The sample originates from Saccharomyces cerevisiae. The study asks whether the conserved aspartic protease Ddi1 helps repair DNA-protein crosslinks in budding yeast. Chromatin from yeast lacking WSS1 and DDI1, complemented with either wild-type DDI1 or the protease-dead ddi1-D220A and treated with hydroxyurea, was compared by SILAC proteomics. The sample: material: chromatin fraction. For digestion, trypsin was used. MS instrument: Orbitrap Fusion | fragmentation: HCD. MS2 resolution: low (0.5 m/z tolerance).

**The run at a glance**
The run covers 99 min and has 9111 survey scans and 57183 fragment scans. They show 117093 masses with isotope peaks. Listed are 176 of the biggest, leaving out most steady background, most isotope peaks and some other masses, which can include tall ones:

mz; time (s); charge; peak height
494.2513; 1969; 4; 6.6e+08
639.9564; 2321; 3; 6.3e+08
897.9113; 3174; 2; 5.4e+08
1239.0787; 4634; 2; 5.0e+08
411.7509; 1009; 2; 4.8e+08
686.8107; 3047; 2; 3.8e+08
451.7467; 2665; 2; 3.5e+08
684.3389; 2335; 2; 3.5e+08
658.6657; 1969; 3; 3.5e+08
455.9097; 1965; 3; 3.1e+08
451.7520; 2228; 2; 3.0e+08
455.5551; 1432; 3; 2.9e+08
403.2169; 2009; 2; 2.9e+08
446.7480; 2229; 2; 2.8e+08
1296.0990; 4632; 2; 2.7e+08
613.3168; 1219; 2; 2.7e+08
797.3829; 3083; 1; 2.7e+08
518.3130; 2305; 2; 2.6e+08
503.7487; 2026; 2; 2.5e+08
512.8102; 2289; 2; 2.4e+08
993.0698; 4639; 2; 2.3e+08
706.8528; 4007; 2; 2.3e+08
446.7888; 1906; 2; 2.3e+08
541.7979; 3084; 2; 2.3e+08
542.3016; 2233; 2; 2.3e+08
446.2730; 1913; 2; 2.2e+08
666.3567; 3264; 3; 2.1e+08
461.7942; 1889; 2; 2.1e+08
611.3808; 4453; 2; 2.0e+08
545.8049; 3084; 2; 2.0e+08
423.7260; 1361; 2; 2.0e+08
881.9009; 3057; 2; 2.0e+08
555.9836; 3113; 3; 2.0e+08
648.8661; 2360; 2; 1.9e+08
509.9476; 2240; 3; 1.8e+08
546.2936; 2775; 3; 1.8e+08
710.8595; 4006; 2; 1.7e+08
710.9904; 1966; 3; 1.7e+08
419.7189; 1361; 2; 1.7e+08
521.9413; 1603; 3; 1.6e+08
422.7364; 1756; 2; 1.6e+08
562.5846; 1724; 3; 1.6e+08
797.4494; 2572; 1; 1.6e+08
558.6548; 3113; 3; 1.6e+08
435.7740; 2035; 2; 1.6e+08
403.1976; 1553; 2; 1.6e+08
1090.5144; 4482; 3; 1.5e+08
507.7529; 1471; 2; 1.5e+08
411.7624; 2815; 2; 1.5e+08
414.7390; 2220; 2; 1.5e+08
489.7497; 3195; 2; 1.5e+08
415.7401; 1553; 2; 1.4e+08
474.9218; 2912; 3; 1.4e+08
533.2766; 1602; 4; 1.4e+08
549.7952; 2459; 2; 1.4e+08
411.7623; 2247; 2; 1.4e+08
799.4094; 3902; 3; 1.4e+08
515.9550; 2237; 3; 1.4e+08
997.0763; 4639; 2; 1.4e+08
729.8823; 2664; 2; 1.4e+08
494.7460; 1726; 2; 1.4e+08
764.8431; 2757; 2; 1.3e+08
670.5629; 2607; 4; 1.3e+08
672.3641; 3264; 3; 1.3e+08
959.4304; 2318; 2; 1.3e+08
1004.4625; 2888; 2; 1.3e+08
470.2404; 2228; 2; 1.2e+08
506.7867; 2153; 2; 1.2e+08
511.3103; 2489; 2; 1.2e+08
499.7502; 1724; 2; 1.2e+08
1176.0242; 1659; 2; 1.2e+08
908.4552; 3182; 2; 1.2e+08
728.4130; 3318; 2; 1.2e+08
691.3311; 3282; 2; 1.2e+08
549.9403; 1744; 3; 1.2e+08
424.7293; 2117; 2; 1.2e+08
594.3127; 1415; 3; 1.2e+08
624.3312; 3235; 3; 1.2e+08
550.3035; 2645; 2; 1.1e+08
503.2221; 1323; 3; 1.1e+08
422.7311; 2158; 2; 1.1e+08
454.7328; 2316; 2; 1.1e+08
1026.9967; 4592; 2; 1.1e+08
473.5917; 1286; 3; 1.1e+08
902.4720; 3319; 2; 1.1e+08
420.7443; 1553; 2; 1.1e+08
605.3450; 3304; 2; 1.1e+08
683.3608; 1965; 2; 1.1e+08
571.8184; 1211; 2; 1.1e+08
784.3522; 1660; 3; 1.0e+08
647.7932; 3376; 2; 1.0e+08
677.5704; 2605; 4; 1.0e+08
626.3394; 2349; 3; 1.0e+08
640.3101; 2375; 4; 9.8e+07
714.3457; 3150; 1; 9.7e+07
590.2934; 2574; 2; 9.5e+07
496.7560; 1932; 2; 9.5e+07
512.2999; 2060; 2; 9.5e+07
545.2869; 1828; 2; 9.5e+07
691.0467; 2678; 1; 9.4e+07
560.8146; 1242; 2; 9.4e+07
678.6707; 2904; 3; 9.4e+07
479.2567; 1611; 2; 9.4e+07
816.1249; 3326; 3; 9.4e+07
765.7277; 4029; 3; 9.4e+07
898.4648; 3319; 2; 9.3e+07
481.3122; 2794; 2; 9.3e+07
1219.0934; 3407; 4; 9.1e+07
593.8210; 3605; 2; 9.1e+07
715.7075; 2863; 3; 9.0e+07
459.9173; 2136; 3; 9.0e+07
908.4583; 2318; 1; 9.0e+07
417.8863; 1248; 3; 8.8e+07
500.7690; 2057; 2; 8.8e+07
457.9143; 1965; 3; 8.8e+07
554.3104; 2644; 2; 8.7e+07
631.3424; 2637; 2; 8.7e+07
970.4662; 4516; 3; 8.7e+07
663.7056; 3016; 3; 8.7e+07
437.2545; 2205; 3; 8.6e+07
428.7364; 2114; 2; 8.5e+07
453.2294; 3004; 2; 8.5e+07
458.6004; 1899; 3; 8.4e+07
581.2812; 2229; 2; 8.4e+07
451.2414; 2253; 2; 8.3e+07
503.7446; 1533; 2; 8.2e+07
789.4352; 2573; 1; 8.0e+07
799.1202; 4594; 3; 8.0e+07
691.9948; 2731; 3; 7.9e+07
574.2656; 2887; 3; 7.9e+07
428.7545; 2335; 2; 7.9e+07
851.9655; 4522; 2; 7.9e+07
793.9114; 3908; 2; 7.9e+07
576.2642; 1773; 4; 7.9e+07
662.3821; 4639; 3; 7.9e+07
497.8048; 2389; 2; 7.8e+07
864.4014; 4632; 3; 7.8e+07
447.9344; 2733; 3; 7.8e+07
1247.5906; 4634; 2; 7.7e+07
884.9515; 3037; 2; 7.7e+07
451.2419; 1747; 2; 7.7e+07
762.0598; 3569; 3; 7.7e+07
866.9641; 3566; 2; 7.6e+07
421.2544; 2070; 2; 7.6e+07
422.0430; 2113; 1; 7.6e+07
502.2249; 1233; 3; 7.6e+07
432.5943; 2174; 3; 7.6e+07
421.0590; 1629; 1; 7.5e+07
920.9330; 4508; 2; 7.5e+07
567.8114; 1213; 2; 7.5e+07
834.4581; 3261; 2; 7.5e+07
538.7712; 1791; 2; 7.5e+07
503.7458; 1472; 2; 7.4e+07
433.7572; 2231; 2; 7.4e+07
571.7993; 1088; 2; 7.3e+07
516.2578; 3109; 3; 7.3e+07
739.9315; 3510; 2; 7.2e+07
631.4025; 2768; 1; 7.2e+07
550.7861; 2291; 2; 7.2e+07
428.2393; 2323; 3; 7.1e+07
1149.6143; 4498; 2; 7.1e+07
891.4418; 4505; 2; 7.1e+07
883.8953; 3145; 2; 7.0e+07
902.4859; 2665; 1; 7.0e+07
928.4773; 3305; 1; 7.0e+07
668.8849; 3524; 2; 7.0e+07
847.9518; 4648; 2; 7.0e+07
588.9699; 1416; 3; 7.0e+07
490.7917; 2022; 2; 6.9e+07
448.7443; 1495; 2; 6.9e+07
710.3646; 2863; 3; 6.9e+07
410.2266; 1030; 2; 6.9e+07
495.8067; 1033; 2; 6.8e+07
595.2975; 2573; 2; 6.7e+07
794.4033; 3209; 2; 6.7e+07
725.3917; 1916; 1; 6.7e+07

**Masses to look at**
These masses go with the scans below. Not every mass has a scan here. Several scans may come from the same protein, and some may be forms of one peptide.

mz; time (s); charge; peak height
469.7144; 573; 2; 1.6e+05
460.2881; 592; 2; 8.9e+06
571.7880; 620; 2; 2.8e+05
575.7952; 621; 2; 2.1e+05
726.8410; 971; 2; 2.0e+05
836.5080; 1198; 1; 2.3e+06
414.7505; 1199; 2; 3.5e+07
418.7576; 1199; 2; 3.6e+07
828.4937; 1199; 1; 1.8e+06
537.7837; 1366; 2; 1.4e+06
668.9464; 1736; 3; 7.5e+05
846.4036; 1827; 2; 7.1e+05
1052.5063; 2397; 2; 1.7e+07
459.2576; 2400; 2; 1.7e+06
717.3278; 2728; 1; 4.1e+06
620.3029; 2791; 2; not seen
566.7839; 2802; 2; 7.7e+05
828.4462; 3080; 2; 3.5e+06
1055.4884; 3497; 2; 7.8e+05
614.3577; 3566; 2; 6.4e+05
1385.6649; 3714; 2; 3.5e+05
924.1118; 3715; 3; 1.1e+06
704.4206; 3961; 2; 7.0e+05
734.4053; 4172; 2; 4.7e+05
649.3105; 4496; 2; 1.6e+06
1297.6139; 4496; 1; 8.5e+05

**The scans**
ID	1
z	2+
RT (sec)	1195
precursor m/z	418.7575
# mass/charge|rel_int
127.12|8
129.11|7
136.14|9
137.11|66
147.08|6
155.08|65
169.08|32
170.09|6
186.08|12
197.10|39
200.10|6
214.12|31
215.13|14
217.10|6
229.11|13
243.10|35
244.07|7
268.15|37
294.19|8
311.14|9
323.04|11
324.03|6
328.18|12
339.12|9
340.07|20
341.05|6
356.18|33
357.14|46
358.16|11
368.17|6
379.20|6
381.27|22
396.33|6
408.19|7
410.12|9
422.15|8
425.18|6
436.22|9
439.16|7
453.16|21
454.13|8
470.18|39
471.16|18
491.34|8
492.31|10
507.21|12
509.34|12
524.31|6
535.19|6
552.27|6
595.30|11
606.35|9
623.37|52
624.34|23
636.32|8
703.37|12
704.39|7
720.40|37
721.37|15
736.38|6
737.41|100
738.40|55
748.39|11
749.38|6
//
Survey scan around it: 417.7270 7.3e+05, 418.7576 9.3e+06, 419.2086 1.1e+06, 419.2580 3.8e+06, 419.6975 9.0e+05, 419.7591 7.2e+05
Labelled peaks: 155.08 [y1]; 268.15 [y2]; 381.27 [y3]; 509.34 [y4]; 623.37 [y5]; 737.41 [y6]; 214.12 [b2]; 328.18 [b3]; 137.11 [y1-H2O]; 491.34 [y4-H2O]; 492.31 [y4-NH3]; 606.35 [y5-NH3]; 197.10 [b2-NH3]; 311.14 [b3-NH3]; 439.16 [b4-NH3]; 552.27 [b5-NH3]; 186.08 [a2]; 624.34 [y5 isotope]; 738.40 [y6 isotope]
Interpretation: VNNQLIK(+8.01)
Conf.: firm, 99%
Alternative assignments: none in contention
Protein: Large ribosomal subunit protein uL6A (RPL9A, P05738) (or a close relative)

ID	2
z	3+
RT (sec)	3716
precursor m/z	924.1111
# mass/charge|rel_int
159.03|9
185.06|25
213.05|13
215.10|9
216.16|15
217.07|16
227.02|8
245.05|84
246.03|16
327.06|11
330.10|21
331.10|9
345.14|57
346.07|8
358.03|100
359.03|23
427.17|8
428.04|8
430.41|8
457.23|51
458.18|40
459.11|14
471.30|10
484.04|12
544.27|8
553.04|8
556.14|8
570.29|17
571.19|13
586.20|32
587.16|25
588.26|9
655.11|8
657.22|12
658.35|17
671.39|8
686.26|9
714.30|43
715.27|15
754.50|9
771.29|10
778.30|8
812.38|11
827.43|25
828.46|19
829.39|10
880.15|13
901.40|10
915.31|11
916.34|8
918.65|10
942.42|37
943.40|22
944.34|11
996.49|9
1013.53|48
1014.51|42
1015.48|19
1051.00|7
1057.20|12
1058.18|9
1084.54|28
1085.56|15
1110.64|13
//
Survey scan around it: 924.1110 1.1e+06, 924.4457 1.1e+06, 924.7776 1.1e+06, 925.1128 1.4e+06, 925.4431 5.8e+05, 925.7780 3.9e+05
Labelled peaks: 185.06 [y1]; 345.14 [y2]; 458.18 [y3]; 586.20 [y4]; 827.43 [y6]; 942.42 [y7]; 1013.53 [y8]; 1084.54 [y9]; 245.05 [b2]; 457.23 [b4]; 570.29 [b5]; 657.22 [b6]; 227.02 [b2-H2O]; 217.07 [a2]; 330.10 [a3]; 358.03 [b3 or y5++]; 714.30 [y5 or b7]; 915.31 [b9 or b18++]; 996.49 [b10-H2O or y8-NH3]; 459.11 [y3 isotope]; 943.40 [y7 isotope]; 1085.56 [y9 isotope]
Interpretation: DEIVLSGNSVEDVSQNAADLQQIC(+57.02)R(+10.01)
Conf.: firm, 99%
Alternative assignments: none in contention
Protein: Large ribosomal subunit protein uL6A (RPL9A, P05738) (or a close relative)

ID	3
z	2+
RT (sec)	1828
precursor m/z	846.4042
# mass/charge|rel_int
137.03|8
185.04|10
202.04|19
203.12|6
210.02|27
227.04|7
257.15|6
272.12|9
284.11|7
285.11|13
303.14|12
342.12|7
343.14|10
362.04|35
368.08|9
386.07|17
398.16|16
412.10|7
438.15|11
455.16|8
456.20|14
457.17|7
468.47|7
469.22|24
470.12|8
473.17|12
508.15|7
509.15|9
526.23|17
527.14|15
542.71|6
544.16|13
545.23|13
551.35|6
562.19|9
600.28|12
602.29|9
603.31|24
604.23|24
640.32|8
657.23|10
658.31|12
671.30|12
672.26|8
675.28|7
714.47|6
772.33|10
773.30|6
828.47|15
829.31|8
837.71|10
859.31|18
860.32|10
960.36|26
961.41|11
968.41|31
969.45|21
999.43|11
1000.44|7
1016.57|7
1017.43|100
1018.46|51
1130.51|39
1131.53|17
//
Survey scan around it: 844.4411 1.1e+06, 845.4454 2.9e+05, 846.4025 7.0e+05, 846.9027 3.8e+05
Labelled peaks: 284.11 [y2]; 398.16 [y3]; 469.22 [y4]; 600.28 [y5]; 671.30 [y6]; 772.33 [y7]; 859.31 [y8]; 960.36 [y9]; 1017.43 [y10]; 509.15 [y10++]; 1130.51 [y11]; 202.04 [b2]; 303.14 [b3]; 562.19 [b6]; 675.28 [b7]; 137.03 [y1-H2O]; 999.43 [y10-H2O]; 185.04 [b2-NH3]; 285.11 [b3-H2O]; 386.07 [b4-H2O]; 473.17 [b5-H2O]; 544.16 [b6-H2O]; 657.23 [b7-H2O]; 658.31 [b7-NH3]; 470.12 [y4 isotope]; 773.30 [y7 isotope]; 860.32 [y8 isotope]; 961.41 [y9 isotope]; 1018.46 [y10 isotope]; 1131.53 [y11 isotope]
Interpretation: SNTTSALGTSTAMANEK(+8.01)
Conf.: firm, 99%
Alternative assignments: none in contention
Protein: mRNA export factor GLE2 (GLE2, P40066)

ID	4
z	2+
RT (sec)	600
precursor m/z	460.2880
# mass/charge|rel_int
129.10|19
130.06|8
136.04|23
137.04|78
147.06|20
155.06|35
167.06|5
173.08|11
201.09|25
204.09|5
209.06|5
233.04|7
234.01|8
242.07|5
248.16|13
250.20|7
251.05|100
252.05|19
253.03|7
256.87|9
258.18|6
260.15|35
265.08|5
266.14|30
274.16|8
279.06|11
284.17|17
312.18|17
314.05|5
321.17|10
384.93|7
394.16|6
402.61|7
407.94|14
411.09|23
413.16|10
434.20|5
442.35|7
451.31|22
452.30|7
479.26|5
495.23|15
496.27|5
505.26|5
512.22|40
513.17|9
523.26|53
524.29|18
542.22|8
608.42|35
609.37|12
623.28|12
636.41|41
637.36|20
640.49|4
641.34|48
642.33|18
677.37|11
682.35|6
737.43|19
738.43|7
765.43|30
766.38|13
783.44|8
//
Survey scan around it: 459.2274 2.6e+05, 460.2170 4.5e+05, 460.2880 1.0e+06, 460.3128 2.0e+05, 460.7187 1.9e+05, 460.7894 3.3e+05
Labelled peaks: 155.06 [y1]; 284.17 [y2]; 640.49 [y6]; 523.26 [b5]; 636.41 [b6]; 765.43 [b7]; 137.04 [y1-H2O]; 266.14 [y2-H2O]; 434.20 [b4-H2O]; 505.26 [b5-H2O]; 737.43 [a7]; 451.31 [precursor-H2O++]; 524.29 [b5 isotope]; 637.36 [b6 isotope]; 766.38 [b7 isotope]
Interpretation: R(+10.01)IATAIEK(+8.01)
Conf.: firm, 99%
Alternative assignments: none in contention
Protein: Enolase 2 (ENO2, P00925) (or a close relative)

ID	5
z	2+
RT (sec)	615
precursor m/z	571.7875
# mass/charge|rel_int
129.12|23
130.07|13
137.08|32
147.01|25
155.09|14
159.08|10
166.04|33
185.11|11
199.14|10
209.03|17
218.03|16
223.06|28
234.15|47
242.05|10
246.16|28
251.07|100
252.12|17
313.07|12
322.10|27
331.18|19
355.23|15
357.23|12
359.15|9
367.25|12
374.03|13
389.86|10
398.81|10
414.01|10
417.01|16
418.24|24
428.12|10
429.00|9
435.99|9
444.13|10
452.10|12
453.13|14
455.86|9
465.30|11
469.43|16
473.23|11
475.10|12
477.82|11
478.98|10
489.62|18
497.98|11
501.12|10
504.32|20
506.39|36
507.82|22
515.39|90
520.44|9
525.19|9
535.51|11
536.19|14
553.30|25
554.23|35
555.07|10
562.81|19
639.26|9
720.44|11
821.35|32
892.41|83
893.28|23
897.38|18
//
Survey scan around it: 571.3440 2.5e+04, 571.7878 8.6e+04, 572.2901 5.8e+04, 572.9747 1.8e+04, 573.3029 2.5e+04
Labelled peaks: 147.01 [y1]; 246.16 [y2]; 504.32 [y4]; 720.44 [y6]; 821.35 [y7]; 892.41 [y8]; 515.39 [y9++]; 251.07 [b2]; 322.10 [b3]; 639.26 [b6]; 897.38 [b8]; 357.23 [y3-H2O]; 223.06 [a2]; 506.39 [y9-H2O++ or b5-H2O]; 562.81 [precursor-H2O++]; 893.28 [y8 isotope]
Interpretation: LHATTDEEVK
Conf.: firm, 99%
Alternative assignments: none in contention
Protein: mRNA export factor GLE2 (GLE2, P40066)

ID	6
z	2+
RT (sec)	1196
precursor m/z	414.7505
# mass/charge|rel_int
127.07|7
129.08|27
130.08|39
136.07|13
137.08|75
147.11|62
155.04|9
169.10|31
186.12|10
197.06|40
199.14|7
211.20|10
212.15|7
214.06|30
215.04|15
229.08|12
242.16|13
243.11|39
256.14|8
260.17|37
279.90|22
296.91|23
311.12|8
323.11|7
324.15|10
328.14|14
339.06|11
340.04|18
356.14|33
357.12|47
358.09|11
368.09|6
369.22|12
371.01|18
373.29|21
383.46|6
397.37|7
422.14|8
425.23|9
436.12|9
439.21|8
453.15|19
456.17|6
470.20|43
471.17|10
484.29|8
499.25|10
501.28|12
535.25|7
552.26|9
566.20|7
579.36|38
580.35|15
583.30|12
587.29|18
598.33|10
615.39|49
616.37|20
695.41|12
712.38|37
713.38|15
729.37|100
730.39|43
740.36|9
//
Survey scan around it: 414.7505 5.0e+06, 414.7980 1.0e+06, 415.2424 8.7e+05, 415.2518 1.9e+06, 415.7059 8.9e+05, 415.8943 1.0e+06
Relative to scan 1, the neutral mass is about 8.01 Da lighter. Shared peaks include that scan's b2 and b3. Shifted by that mass: that scan's y1 to 147.11, y2 to 260.17, y3 to 373.29, y4 to 501.28, y5 to 615.39.
Labelled peaks: 147.11 [y1]; 260.17 [y2]; 373.29 [y3]; 501.28 [y4]; 615.39 [y5]; 729.37 [y6]; 214.06 [b2]; 328.14 [b3]; 456.17 [b4]; 129.08 [y1-H2O]; 242.16 [y2-H2O]; 484.29 [y4-NH3]; 598.33 [y5-NH3]; 197.06 [b2-NH3]; 311.12 [b3-NH3]; 439.21 [b4-NH3]; 552.26 [b5-NH3]; 186.12 [a2]; 616.37 [y5 isotope]; 730.39 [y6 isotope]
Interpretation: VNNQLIK
Conf.: firm, 99%
Alternative assignments: none in contention
Protein: Large ribosomal subunit protein uL6A (RPL9A, P05738) (or a close relative)

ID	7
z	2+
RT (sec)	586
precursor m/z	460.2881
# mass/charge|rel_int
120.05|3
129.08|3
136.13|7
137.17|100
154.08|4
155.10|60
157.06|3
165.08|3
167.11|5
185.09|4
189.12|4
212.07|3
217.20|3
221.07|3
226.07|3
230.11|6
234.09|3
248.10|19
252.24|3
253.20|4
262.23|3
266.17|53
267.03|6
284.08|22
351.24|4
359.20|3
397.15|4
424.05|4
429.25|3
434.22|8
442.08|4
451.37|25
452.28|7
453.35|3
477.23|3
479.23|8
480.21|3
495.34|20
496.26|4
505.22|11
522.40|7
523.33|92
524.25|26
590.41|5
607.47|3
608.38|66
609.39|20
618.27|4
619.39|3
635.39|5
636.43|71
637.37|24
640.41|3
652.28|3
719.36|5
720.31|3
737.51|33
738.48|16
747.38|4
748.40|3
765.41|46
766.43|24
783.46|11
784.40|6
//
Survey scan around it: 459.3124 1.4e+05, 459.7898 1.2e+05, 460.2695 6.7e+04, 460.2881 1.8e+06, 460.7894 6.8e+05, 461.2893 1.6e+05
Same precursor as scan 4 and at about the same time. Recurring here: scan 4's b5, b6, b7, y1, y2 and y6.
Labelled peaks: 155.10 [y1]; 284.08 [y2]; 397.15 [y3]; 640.41 [y6]; 351.24 [b3]; 523.33 [b5]; 636.43 [b6]; 765.41 [b7]; 137.17 [y1-H2O]; 266.17 [y2-H2O]; 434.22 [b4-H2O]; 505.22 [b5-H2O]; 747.38 [b7-H2O]; 252.24 [a2]; 495.34 [a5]; 451.37 [precursor-H2O++]; 524.25 [b5 isotope]; 637.37 [b6 isotope]; 766.43 [b7 isotope]
Interpretation: R(+10.01)IATAIEK(+8.01)
Conf.: firm, 99%
Alternative assignments: none in contention
Protein: Enolase 2 (ENO2, P00925) (or a close relative)

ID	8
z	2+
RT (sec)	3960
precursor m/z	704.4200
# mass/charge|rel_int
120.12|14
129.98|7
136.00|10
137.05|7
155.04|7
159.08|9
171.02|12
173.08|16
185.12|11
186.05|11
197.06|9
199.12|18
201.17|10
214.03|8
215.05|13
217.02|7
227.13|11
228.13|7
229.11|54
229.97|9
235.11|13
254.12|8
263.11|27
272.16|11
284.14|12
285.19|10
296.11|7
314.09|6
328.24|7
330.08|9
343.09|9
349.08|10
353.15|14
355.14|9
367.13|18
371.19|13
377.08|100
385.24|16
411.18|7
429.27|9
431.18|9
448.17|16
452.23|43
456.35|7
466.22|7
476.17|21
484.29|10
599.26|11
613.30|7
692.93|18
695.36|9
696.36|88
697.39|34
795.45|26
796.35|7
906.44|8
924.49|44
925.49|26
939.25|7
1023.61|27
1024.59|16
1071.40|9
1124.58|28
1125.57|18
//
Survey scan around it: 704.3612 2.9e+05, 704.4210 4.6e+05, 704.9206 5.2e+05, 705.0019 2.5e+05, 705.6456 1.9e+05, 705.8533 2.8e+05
Labelled peaks: 155.04 [y1]; 355.14 [y3]; 452.23 [y4]; 599.26 [y5]; 696.36 [y6]; 795.45 [y7]; 924.49 [y8]; 1023.61 [y9]; 1124.58 [y10]; 171.02 [b2]; 284.14 [b3]; 385.24 [b4]; 484.29 [b5]; 613.30 [b6]; 906.44 [y8-H2O]; 367.13 [b4-H2O]; 466.22 [b5-H2O]; 456.35 [a5]; 695.36 [precursor-H2O++]; 120.12 [imm. F]; 697.39 [y6 isotope]; 796.35 [y7 isotope]; 925.49 [y8 isotope]; 1024.59 [y9 isotope]; 1125.57 [y10 isotope]
Interpretation: LGITVEVPFPSLK(+8.01)
Conf.: firm, 99%
Alternative assignments: none in contention
Protein: C-4 methylsterol oxidase ERG25 (ERG25, P53045)

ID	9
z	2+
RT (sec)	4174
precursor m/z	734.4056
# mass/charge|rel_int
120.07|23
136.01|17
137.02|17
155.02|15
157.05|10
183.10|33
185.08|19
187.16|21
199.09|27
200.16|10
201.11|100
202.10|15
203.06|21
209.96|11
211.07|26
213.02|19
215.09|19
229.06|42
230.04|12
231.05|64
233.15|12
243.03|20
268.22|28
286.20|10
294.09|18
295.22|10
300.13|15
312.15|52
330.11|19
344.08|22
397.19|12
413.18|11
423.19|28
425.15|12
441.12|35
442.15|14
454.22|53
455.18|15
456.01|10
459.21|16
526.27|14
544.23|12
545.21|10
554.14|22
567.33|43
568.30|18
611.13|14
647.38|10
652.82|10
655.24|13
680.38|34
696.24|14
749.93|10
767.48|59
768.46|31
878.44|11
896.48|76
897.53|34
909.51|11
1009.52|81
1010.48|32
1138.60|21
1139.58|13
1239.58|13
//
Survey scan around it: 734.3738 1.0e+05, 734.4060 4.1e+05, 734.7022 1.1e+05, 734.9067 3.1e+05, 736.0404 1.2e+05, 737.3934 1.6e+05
Labelled peaks: 155.02 [y1]; 268.22 [y2]; 397.19 [y3]; 454.22 [y4]; 567.33 [y5]; 680.38 [y6]; 767.48 [y7]; 896.48 [y8]; 1009.52 [y9]; 1138.60 [y10]; 1239.58 [y11]; 229.06 [b2]; 330.11 [b3]; 459.21 [b4]; 137.02 [y1-H2O]; 878.44 [y8-H2O]; 211.07 [b2-H2O]; 312.15 [b3-H2O]; 441.12 [b4-H2O]; 554.14 [b5-H2O]; 201.11 [a2]; 544.23 [a5]; 442.15 [b4-H2O isotope]; 455.18 [y4 isotope]; 568.30 [y5 isotope]; 768.46 [y7 isotope]; 897.53 [y8 isotope]; 1010.48 [y9 isotope]; 1139.58 [y10 isotope]
Interpretation: EVTELESILGELK(+8.01)
Conf.: firm, 99%
Alternative assignments: none in contention
Protein: Nuclear cap-binding protein complex subunit 1 (STO1, P34160)

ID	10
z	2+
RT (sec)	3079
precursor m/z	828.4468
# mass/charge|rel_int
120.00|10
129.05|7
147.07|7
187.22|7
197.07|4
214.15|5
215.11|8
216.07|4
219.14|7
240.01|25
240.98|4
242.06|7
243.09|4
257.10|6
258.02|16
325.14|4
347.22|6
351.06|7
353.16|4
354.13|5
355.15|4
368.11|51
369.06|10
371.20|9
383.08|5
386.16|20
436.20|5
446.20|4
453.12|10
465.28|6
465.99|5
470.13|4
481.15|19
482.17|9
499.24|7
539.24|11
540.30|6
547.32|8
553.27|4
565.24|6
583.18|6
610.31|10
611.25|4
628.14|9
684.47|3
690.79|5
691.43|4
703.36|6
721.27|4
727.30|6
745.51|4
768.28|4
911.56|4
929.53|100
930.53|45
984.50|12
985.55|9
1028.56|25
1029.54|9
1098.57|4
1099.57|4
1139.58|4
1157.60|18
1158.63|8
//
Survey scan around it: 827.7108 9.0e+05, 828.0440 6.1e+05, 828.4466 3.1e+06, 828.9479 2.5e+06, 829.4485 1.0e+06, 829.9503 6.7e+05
Labelled peaks: 147.07 [y1]; 347.22 [y3]; 446.20 [y4]; 547.32 [y5]; 703.36 [y7]; 929.53 [y9]; 465.28 [y9++]; 1028.56 [y10]; 1157.60 [y11]; 258.02 [b2]; 386.16 [b3]; 499.24 [b4]; 628.14 [b5]; 727.30 [b6]; 129.05 [y1-H2O]; 242.06 [y2-H2O]; 911.56 [y9-H2O]; 1139.58 [y11-H2O]; 240.01 [b2-H2O]; 368.11 [b3-H2O]; 481.15 [b4-H2O]; 610.31 [b5-H2O]; 930.53 [y9 isotope]; 1029.54 [y10 isotope]; 1158.63 [y11 isotope]
Interpretation: EQQIEVPEGVTVSIK
Conf.: firm, 99%
Alternative assignments: none in contention
Protein: Large ribosomal subunit protein uL6A (RPL9A, P05738)

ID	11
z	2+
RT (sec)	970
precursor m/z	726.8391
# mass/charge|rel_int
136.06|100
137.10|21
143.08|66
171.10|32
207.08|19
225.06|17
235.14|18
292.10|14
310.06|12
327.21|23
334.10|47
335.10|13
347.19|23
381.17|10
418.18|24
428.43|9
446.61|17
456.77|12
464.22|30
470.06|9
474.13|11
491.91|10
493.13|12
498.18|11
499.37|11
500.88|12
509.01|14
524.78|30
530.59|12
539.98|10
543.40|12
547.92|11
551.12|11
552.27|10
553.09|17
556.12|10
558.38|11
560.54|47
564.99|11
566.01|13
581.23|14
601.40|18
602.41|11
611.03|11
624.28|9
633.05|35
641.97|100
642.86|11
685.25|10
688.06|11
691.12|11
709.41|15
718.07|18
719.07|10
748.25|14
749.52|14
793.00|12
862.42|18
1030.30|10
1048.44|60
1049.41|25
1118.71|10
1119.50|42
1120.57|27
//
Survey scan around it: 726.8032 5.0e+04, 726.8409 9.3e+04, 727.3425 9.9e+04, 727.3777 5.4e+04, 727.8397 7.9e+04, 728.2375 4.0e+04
Labelled peaks: 327.21 [y3]; 464.22 [y4]; 601.40 [y5]; 748.25 [y6]; 862.42 [y7]; 1048.44 [y9]; 524.78 [y9++]; 1119.50 [y10]; 560.54 [y10++]; 641.97 [y11++]; 171.10 [b2]; 334.10 [b3]; 143.08 [a2]; 718.07 [precursor-H2O++]; 136.06 [imm. Y]; 1049.41 [y9 isotope]; 1120.57 [y10 isotope]
Interpretation: AVYAGENFHHGDK(+8.01)
Conf.: firm, 99%
Alternative assignments: none in contention
Protein: Enolase 2 (ENO2, P00925)

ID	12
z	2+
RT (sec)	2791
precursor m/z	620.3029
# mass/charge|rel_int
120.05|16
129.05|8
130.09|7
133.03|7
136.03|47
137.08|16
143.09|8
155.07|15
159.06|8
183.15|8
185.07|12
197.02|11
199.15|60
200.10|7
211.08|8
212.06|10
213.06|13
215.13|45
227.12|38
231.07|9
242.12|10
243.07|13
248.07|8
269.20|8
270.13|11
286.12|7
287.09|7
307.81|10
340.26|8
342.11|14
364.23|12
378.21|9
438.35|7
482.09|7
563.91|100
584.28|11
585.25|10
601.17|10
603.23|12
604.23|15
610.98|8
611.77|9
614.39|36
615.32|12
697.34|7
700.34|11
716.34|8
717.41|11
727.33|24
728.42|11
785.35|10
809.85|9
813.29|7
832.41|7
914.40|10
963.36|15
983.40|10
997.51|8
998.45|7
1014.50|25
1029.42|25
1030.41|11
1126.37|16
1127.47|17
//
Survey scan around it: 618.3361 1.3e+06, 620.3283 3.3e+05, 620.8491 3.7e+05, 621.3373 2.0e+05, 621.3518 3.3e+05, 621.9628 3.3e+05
Labelled peaks: 155.07 [y1]; 270.13 [y2]; 785.35 [y6]; 914.40 [y7]; 1029.42 [y8]; 1126.37 [y9]; 563.91 [y9++]; 211.08 [b2]; 183.15 [a2]; 813.29 [a7]; 159.06 [imm. W]; 1030.41 [y8 isotope]
Interpretation: IPDESLWEDK(+8.01)
Conf.: firm, 99%
Alternative assignments: none in contention
Protein: Phosphoserine aminotransferase (SER1, P33330)

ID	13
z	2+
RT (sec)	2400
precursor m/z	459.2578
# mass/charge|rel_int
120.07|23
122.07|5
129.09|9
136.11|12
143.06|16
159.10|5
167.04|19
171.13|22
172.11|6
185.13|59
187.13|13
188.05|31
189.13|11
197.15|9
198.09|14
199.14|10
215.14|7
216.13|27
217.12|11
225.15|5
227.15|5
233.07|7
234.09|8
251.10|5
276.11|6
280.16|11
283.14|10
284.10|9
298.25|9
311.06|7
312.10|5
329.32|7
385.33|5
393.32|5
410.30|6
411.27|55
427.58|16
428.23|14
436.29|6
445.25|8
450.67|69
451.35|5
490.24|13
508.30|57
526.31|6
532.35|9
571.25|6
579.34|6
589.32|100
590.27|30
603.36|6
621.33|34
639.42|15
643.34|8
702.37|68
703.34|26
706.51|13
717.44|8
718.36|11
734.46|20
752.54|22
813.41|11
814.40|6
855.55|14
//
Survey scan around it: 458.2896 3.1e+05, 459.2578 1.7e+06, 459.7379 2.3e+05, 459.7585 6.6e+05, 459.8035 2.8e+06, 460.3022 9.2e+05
Labelled peaks: 185.13 [y1]; 298.25 [y2]; 445.25 [y3]; 532.35 [y4]; 589.32 [y5]; 702.37 [y6]; 216.13 [b2]; 329.32 [b3]; 167.04 [y1-H2O]; 280.16 [y2-H2O]; 428.23 [y3-NH3]; 571.25 [y5-H2O]; 198.09 [b2-H2O]; 311.06 [b3-H2O]; 603.36 [b6-NH3]; 188.05 [a2]; 450.67 [precursor-H2O++]; 120.07 [imm. F]; 590.27 [y5 isotope]; 703.34 [y6 isotope]
Interpretation: NTLGSFIR(+10.01)
Conf.: firm, 99%
Alternative assignments: none in contention
Protein: Protein NSG1 (NSG1, P38837)

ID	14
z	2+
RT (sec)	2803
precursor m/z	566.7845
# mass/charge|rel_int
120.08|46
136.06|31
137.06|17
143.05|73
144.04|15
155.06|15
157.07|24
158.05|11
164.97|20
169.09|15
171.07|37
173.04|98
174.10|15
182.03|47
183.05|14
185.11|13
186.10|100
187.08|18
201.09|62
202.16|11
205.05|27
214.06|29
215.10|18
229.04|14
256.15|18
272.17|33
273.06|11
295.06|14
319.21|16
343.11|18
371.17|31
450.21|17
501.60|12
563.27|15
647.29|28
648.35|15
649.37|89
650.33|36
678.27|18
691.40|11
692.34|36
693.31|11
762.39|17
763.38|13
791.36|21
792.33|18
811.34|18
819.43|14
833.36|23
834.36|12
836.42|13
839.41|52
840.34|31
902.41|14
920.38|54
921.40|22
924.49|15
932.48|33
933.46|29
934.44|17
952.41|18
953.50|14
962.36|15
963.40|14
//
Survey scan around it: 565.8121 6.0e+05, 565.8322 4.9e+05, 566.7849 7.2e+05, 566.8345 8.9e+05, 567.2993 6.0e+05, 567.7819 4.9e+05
Labelled peaks: 155.06 [y1]; 256.15 [y2]; 371.17 [y3]; 647.29 [y5]; 833.36 [y7]; 962.36 [y8]; 171.07 [b2]; 762.39 [b7]; 143.05 [a2]; 272.17 [a3]; 120.08 [imm. F]; 648.35 [y5 isotope]; 834.36 [y7 isotope]
Interpretation: GLESVFEDTK(+8.01)
Conf.: fair, 65%
Alternative assignments: none in contention
Protein: Protein TMA108 (TMA108, P40462), if the peptide is right

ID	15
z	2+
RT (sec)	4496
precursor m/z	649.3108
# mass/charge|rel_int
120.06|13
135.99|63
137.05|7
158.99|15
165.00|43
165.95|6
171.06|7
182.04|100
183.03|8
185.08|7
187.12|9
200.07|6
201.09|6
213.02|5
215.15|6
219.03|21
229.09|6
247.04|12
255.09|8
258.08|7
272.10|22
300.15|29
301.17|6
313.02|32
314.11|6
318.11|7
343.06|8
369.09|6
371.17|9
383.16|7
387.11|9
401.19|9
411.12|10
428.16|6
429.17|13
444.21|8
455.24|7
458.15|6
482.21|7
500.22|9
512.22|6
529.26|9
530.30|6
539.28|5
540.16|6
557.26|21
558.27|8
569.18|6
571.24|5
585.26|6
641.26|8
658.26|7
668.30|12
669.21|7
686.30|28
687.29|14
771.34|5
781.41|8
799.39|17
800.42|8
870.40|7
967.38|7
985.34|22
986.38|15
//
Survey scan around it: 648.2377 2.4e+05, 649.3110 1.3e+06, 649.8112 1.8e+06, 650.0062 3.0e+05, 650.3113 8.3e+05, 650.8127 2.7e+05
Labelled peaks: 182.04 [y1]; 313.02 [y2]; 428.16 [y3]; 300.15 [b2]; 401.19 [b3]; 458.15 [b4]; 557.26 [b5]; 686.30 [b6]; 799.39 [b7]; 870.40 [b8]; 985.34 [b9]; 165.00 [y1-NH3]; 411.12 [y3-NH3]; 383.16 [b3-H2O]; 539.28 [b5-H2O]; 668.30 [b6-H2O]; 781.41 [b7-H2O]; 967.38 [b9-H2O]; 272.10 [a2]; 529.26 [a5]; 135.99 [imm. Y]; 558.27 [b5 isotope]; 687.29 [b6 isotope]; 800.42 [b7 isotope]; 986.38 [b9 isotope]
Interpretation: WLTGVELADMY
Conf.: firm, 99%
Alternative assignments: none in contention
Protein: Enolase 2 (ENO2, P00925)

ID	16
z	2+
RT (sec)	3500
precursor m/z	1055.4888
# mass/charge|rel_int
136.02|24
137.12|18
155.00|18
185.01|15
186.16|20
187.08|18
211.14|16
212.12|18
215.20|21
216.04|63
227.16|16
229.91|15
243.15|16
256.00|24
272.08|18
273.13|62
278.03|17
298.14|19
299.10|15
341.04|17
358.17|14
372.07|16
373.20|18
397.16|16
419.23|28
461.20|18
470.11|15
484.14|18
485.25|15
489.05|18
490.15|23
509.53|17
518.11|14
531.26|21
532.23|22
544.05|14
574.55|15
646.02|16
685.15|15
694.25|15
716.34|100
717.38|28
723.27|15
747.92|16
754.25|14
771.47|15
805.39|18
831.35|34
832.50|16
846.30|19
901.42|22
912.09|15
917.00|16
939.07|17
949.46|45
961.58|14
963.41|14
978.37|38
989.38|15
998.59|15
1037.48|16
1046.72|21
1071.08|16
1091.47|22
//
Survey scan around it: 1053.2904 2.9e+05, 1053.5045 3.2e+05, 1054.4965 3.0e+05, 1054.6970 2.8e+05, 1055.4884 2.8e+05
Labelled peaks: 155.00 [y1]; 419.23 [y3]; 490.15 [y4]; 716.34 [y6]; 831.35 [y7]; 978.37 [y8]; 1091.47 [y9]; 805.39 [y14++]; 998.59 [y18++]; 216.04 [b2]; 273.13 [b3]; 256.00 [b3-NH3]; 484.14 [b5-NH3]; 358.17 [a4]; 1046.72 [precursor-H2O++]; 136.02 [imm. Y]; 717.38 [y6 isotope]; 832.50 [y7 isotope]
Interpretation: NTGIDSQTSDIFDPEAYTK(+8.01)
Conf.: firm, 99%
Alternative assignments: none in contention
Protein: Protein TMA108 (TMA108, P40462)

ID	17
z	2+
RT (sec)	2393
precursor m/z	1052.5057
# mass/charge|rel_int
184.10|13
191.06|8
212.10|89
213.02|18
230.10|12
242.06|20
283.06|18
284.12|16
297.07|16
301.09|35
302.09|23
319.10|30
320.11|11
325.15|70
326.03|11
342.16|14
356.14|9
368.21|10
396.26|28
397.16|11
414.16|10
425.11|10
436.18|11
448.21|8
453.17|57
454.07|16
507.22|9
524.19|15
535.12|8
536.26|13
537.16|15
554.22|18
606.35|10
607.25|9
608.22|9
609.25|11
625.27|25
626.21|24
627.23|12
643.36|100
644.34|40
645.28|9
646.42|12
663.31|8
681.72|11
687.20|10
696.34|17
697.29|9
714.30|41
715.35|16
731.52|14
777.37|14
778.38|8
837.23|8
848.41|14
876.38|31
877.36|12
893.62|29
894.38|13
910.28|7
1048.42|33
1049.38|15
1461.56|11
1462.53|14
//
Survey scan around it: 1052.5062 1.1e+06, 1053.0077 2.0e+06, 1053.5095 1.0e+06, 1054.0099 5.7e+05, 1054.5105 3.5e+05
Labelled peaks: 191.06 [y2]; 319.10 [y3]; 643.36 [y6]; 714.30 [y7]; 320.11 [b2]; 448.21 [b4]; 535.12 [b5]; 606.35 [b6]; 663.31 [b7]; 777.37 [b8]; 876.38 [b9]; 1048.42 [b11]; 1461.56 [b16]; 731.52 [b16++]; 893.62 [b19++]; 301.09 [y3-H2O]; 414.16 [y4-H2O]; 625.27 [y6-H2O]; 696.34 [y7-H2O]; 910.28 [y10-NH3]; 507.22 [a5]; 848.41 [a9]; 646.42 [b14++ or b7-NH3]; 644.34 [y6 isotope]; 715.35 [y7 isotope]; 778.38 [b8 isotope]; 877.36 [b9 isotope]; 1049.38 [b11 isotope]
Interpretation: RYGASAGNVGDEGGVAPNIQTA
Conf.: firm, 99%
Alternative assignments: none in contention
Protein: Enolase 2 (ENO2, P00925) (or a close relative)

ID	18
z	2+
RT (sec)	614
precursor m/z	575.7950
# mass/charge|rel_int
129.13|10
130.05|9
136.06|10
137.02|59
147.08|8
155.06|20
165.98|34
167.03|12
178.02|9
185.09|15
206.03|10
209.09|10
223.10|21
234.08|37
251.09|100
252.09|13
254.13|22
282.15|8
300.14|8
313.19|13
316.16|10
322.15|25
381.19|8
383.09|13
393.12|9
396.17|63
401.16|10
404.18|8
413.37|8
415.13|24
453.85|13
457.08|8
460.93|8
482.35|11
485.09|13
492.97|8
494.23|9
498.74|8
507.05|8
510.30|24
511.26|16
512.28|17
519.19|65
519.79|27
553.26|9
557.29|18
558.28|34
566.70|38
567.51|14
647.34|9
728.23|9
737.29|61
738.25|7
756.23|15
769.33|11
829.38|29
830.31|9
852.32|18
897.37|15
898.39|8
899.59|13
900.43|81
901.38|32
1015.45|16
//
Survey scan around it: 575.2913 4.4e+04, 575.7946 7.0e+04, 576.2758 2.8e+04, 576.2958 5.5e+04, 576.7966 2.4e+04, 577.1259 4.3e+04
Compared with scan 5, this peptide measures about 8.01 Da heavier. Recurring here: scan 5's b2, b3 and b8. Shifted by that mass: scan 5's y1 to 155.06, y2 to 254.13, y4 to 512.28, y6 to 728.23, y7 to 829.38.
Labelled peaks: 155.06 [y1]; 254.13 [y2]; 383.09 [y3]; 512.28 [y4]; 728.23 [y6]; 829.38 [y7]; 415.13 [y7++]; 900.43 [y8]; 519.19 [y9++]; 251.09 [b2]; 322.15 [b3]; 897.37 [b8]; 137.02 [y1-H2O]; 494.23 [y4-H2O]; 223.10 [a2]; 566.70 [precursor-H2O++]; 830.31 [y7 isotope]; 898.39 [b8 isotope]; 901.38 [y8 isotope]
Interpretation: LHATTDEEVK(+8.01)
Conf.: firm, 99%
Alternative assignments: none in contention
Protein: mRNA export factor GLE2 (GLE2, P40066)

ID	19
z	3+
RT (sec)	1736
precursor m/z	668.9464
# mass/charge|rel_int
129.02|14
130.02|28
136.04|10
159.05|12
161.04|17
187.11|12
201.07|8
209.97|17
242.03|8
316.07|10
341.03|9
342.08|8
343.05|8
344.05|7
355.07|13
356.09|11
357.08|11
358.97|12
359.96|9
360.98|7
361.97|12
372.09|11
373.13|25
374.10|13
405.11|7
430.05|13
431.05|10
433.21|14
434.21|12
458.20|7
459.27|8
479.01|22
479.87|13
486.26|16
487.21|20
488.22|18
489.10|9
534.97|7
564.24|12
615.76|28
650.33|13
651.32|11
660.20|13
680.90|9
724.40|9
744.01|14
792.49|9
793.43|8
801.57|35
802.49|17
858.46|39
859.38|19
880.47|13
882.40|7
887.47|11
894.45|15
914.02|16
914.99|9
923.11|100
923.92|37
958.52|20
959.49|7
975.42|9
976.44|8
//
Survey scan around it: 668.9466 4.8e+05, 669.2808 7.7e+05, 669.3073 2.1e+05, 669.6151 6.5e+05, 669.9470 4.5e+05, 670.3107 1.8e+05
Labelled peaks: 161.04 [y2]; 479.01 [y9++]; 882.40 [y16++]; 129.02 [b2]; 242.03 [b3]; 357.08 [b4]; 486.26 [b5]; 744.01 [b14++]; 801.57 [b15++]; 894.45 [b16++]; 923.11 [b17++]; 914.02 [b17-H2O++]; 458.20 [a5]; 958.52 [b18++ or y18-H2O++]; 159.05 [imm. W]
Interpretation: AGIDEAHSMHNHGEDWGAA
Conf.: firm, 99%
Alternative assignments: none in contention
Protein: 6,7-dimethyl-8-ribityllumazine synthase (RIB4, P50861)

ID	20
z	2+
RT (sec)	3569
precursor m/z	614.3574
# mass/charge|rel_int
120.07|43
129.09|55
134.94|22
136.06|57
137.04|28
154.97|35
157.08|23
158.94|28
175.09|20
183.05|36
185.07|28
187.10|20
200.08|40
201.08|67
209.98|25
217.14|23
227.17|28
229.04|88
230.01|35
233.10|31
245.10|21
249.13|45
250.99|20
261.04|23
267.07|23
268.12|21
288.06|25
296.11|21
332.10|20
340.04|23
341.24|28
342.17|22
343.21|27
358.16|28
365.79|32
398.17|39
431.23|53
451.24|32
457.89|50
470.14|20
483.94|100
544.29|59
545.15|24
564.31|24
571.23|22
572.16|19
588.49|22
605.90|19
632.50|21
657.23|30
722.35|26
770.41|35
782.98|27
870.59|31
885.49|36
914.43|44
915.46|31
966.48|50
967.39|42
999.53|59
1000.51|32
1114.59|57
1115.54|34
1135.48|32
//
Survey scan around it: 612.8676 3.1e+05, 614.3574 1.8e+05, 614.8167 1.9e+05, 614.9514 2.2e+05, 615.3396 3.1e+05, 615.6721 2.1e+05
Labelled peaks: 154.97 [y1]; 268.12 [y2]; 431.23 [y3]; 544.29 [y4]; 657.23 [y5]; 770.41 [y6]; 885.49 [y7]; 999.53 [y8]; 1114.59 [y9]; 229.04 [b2]; 343.21 [b3]; 571.23 [b5]; 201.08 [a2]; 136.06 [imm. Y]; 545.15 [y4 isotope]; 1000.51 [y8 isotope]; 1115.54 [y9 isotope]
Interpretation: IDNDLIIYLK(+8.01)
Conf.: firm, 99%
Alternative assignments: none in contention
Protein: UBX domain-containing protein 2 (UBX2, Q04228)

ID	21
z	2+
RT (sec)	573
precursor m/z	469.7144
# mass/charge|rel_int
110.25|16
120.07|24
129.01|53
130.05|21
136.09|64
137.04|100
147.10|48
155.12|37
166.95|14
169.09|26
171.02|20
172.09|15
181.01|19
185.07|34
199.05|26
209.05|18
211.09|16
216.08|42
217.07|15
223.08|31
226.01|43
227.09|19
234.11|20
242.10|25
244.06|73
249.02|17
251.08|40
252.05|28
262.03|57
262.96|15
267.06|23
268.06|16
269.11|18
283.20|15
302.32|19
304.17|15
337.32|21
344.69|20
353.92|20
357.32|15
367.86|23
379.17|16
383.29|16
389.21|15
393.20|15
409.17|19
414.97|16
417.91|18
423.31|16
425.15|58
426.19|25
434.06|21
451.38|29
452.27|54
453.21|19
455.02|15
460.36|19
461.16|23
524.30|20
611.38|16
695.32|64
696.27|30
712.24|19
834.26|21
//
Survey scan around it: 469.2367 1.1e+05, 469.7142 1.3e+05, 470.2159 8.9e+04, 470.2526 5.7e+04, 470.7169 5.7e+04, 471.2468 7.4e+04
Labelled peaks: 147.10 [y1]; 262.03 [y2]; 425.15 [y3]; 524.30 [y4]; 695.32 [y6]; 244.06 [b2]; 129.01 [y1-H2O]; 226.01 [b2-H2O]; 216.08 [a2]; 136.09 [imm. Y]; 696.27 [y6 isotope]
Interpretation: NEGNVYDK
Conf.: firm, 99%
Alternative assignments: none in contention
Protein: Protein NSG1 (NSG1, P38837)

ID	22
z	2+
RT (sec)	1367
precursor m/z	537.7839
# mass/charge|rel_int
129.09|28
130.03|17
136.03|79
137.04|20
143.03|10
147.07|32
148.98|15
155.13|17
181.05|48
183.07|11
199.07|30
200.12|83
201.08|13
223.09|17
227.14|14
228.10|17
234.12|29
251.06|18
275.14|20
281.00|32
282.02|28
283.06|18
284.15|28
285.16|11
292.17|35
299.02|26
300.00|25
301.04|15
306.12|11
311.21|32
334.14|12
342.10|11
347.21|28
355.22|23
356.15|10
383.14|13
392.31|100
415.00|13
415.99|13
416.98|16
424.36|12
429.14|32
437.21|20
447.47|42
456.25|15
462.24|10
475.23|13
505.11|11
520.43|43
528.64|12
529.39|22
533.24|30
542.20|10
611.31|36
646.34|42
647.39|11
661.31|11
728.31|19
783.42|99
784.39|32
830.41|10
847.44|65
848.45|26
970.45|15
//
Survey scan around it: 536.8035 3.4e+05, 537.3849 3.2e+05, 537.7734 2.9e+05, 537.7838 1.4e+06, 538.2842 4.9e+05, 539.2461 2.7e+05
Labelled peaks: 147.07 [y1]; 234.12 [y2]; 347.21 [y3]; 462.24 [y4]; 533.24 [y5]; 646.34 [y6]; 783.42 [y7]; 392.31 [y7++]; 292.17 [b2]; 429.14 [b3]; 542.20 [b4]; 728.31 [b6]; 129.09 [y1-H2O]; 275.14 [b2-NH3]; 528.64 [precursor-H2O++]; 647.39 [y6 isotope]; 784.39 [y7 isotope]
Interpretation: YQHLADLSK
Conf.: firm, 99%
Alternative assignments: none in contention
Protein: Enolase 2 (ENO2, P00925)

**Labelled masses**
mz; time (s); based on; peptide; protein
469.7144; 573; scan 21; NEGNVYDK; NSG1
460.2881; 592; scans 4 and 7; R(+10.01)IATAIEK(+8.01); ENO2 (or a close relative)
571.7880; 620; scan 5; LHATTDEEVK; GLE2
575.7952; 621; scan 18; LHATTDEEVK(+8.01); GLE2
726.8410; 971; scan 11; AVYAGENFHHGDK(+8.01); ENO2
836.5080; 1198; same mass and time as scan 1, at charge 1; VNNQLIK(+8.01); RPL9A (or a close relative)
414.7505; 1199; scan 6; VNNQLIK; RPL9A (or a close relative)
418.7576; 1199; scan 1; VNNQLIK(+8.01); RPL9A (or a close relative)
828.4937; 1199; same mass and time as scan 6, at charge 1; VNNQLIK; RPL9A (or a close relative)
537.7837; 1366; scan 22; YQHLADLSK; ENO2
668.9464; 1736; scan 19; AGIDEAHSMHNHGEDWGAA; RIB4
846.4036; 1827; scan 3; SNTTSALGTSTAMANEK(+8.01); GLE2
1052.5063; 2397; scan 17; RYGASAGNVGDEGGVAPNIQTA; ENO2 (or a close relative)
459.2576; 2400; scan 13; NTLGSFIR(+10.01); NSG1
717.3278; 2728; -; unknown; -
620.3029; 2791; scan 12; IPDESLWEDK(+8.01); SER1
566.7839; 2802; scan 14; GLESVFEDTK(+8.01) (uncertain); TMA108, if the peptide is right
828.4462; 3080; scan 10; EQQIEVPEGVTVSIK; RPL9A
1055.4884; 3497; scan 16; NTGIDSQTSDIFDPEAYTK(+8.01); TMA108
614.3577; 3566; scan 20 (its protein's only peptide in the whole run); IDNDLIIYLK(+8.01); UBX2 (rests on one peptide)
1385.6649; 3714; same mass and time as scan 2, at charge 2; DEIVLSGNSVEDVSQNAADLQQIC(+57.02)R(+10.01); RPL9A (or a close relative)
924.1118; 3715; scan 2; DEIVLSGNSVEDVSQNAADLQQIC(+57.02)R(+10.01); RPL9A (or a close relative)
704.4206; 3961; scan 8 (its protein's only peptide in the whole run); LGITVEVPFPSLK(+8.01); ERG25 (rests on one peptide)
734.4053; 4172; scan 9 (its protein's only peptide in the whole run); EVTELESILGELK(+8.01); STO1 (rests on one peptide)
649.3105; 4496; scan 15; WLTGVELADMY; ENO2
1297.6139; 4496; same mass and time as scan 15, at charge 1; WLTGVELADMY; ENO2

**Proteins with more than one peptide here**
- Scans 1, 2, 6 and 10: 3 peptides of Large ribosomal subunit protein uL6A (RPL9A, P05738). These scans cover residues 7-21, 48-54 and 142-166 of its 191 residues. 2 of the peptides could also come from a close relative.
- Scans 3, 5 and 18: 2 peptides of mRNA export factor GLE2 (GLE2, P40066). These scans cover residues 7-23 and 351-360 of its 365 residues.
- Scans 4, 7, 11, 15, 17 and 22: 5 peptides of Enolase 2 (ENO2, P00925). These scans cover residues 131-139, 201-222, 273-283, 330-337 and 424-436 of its 437 residues. 2 of the peptides could also come from a close relative.
- Scans 13 and 21: 2 peptides of Protein NSG1 (NSG1, P38837). These scans cover residues 62-69 and 192-199 of its 291 residues.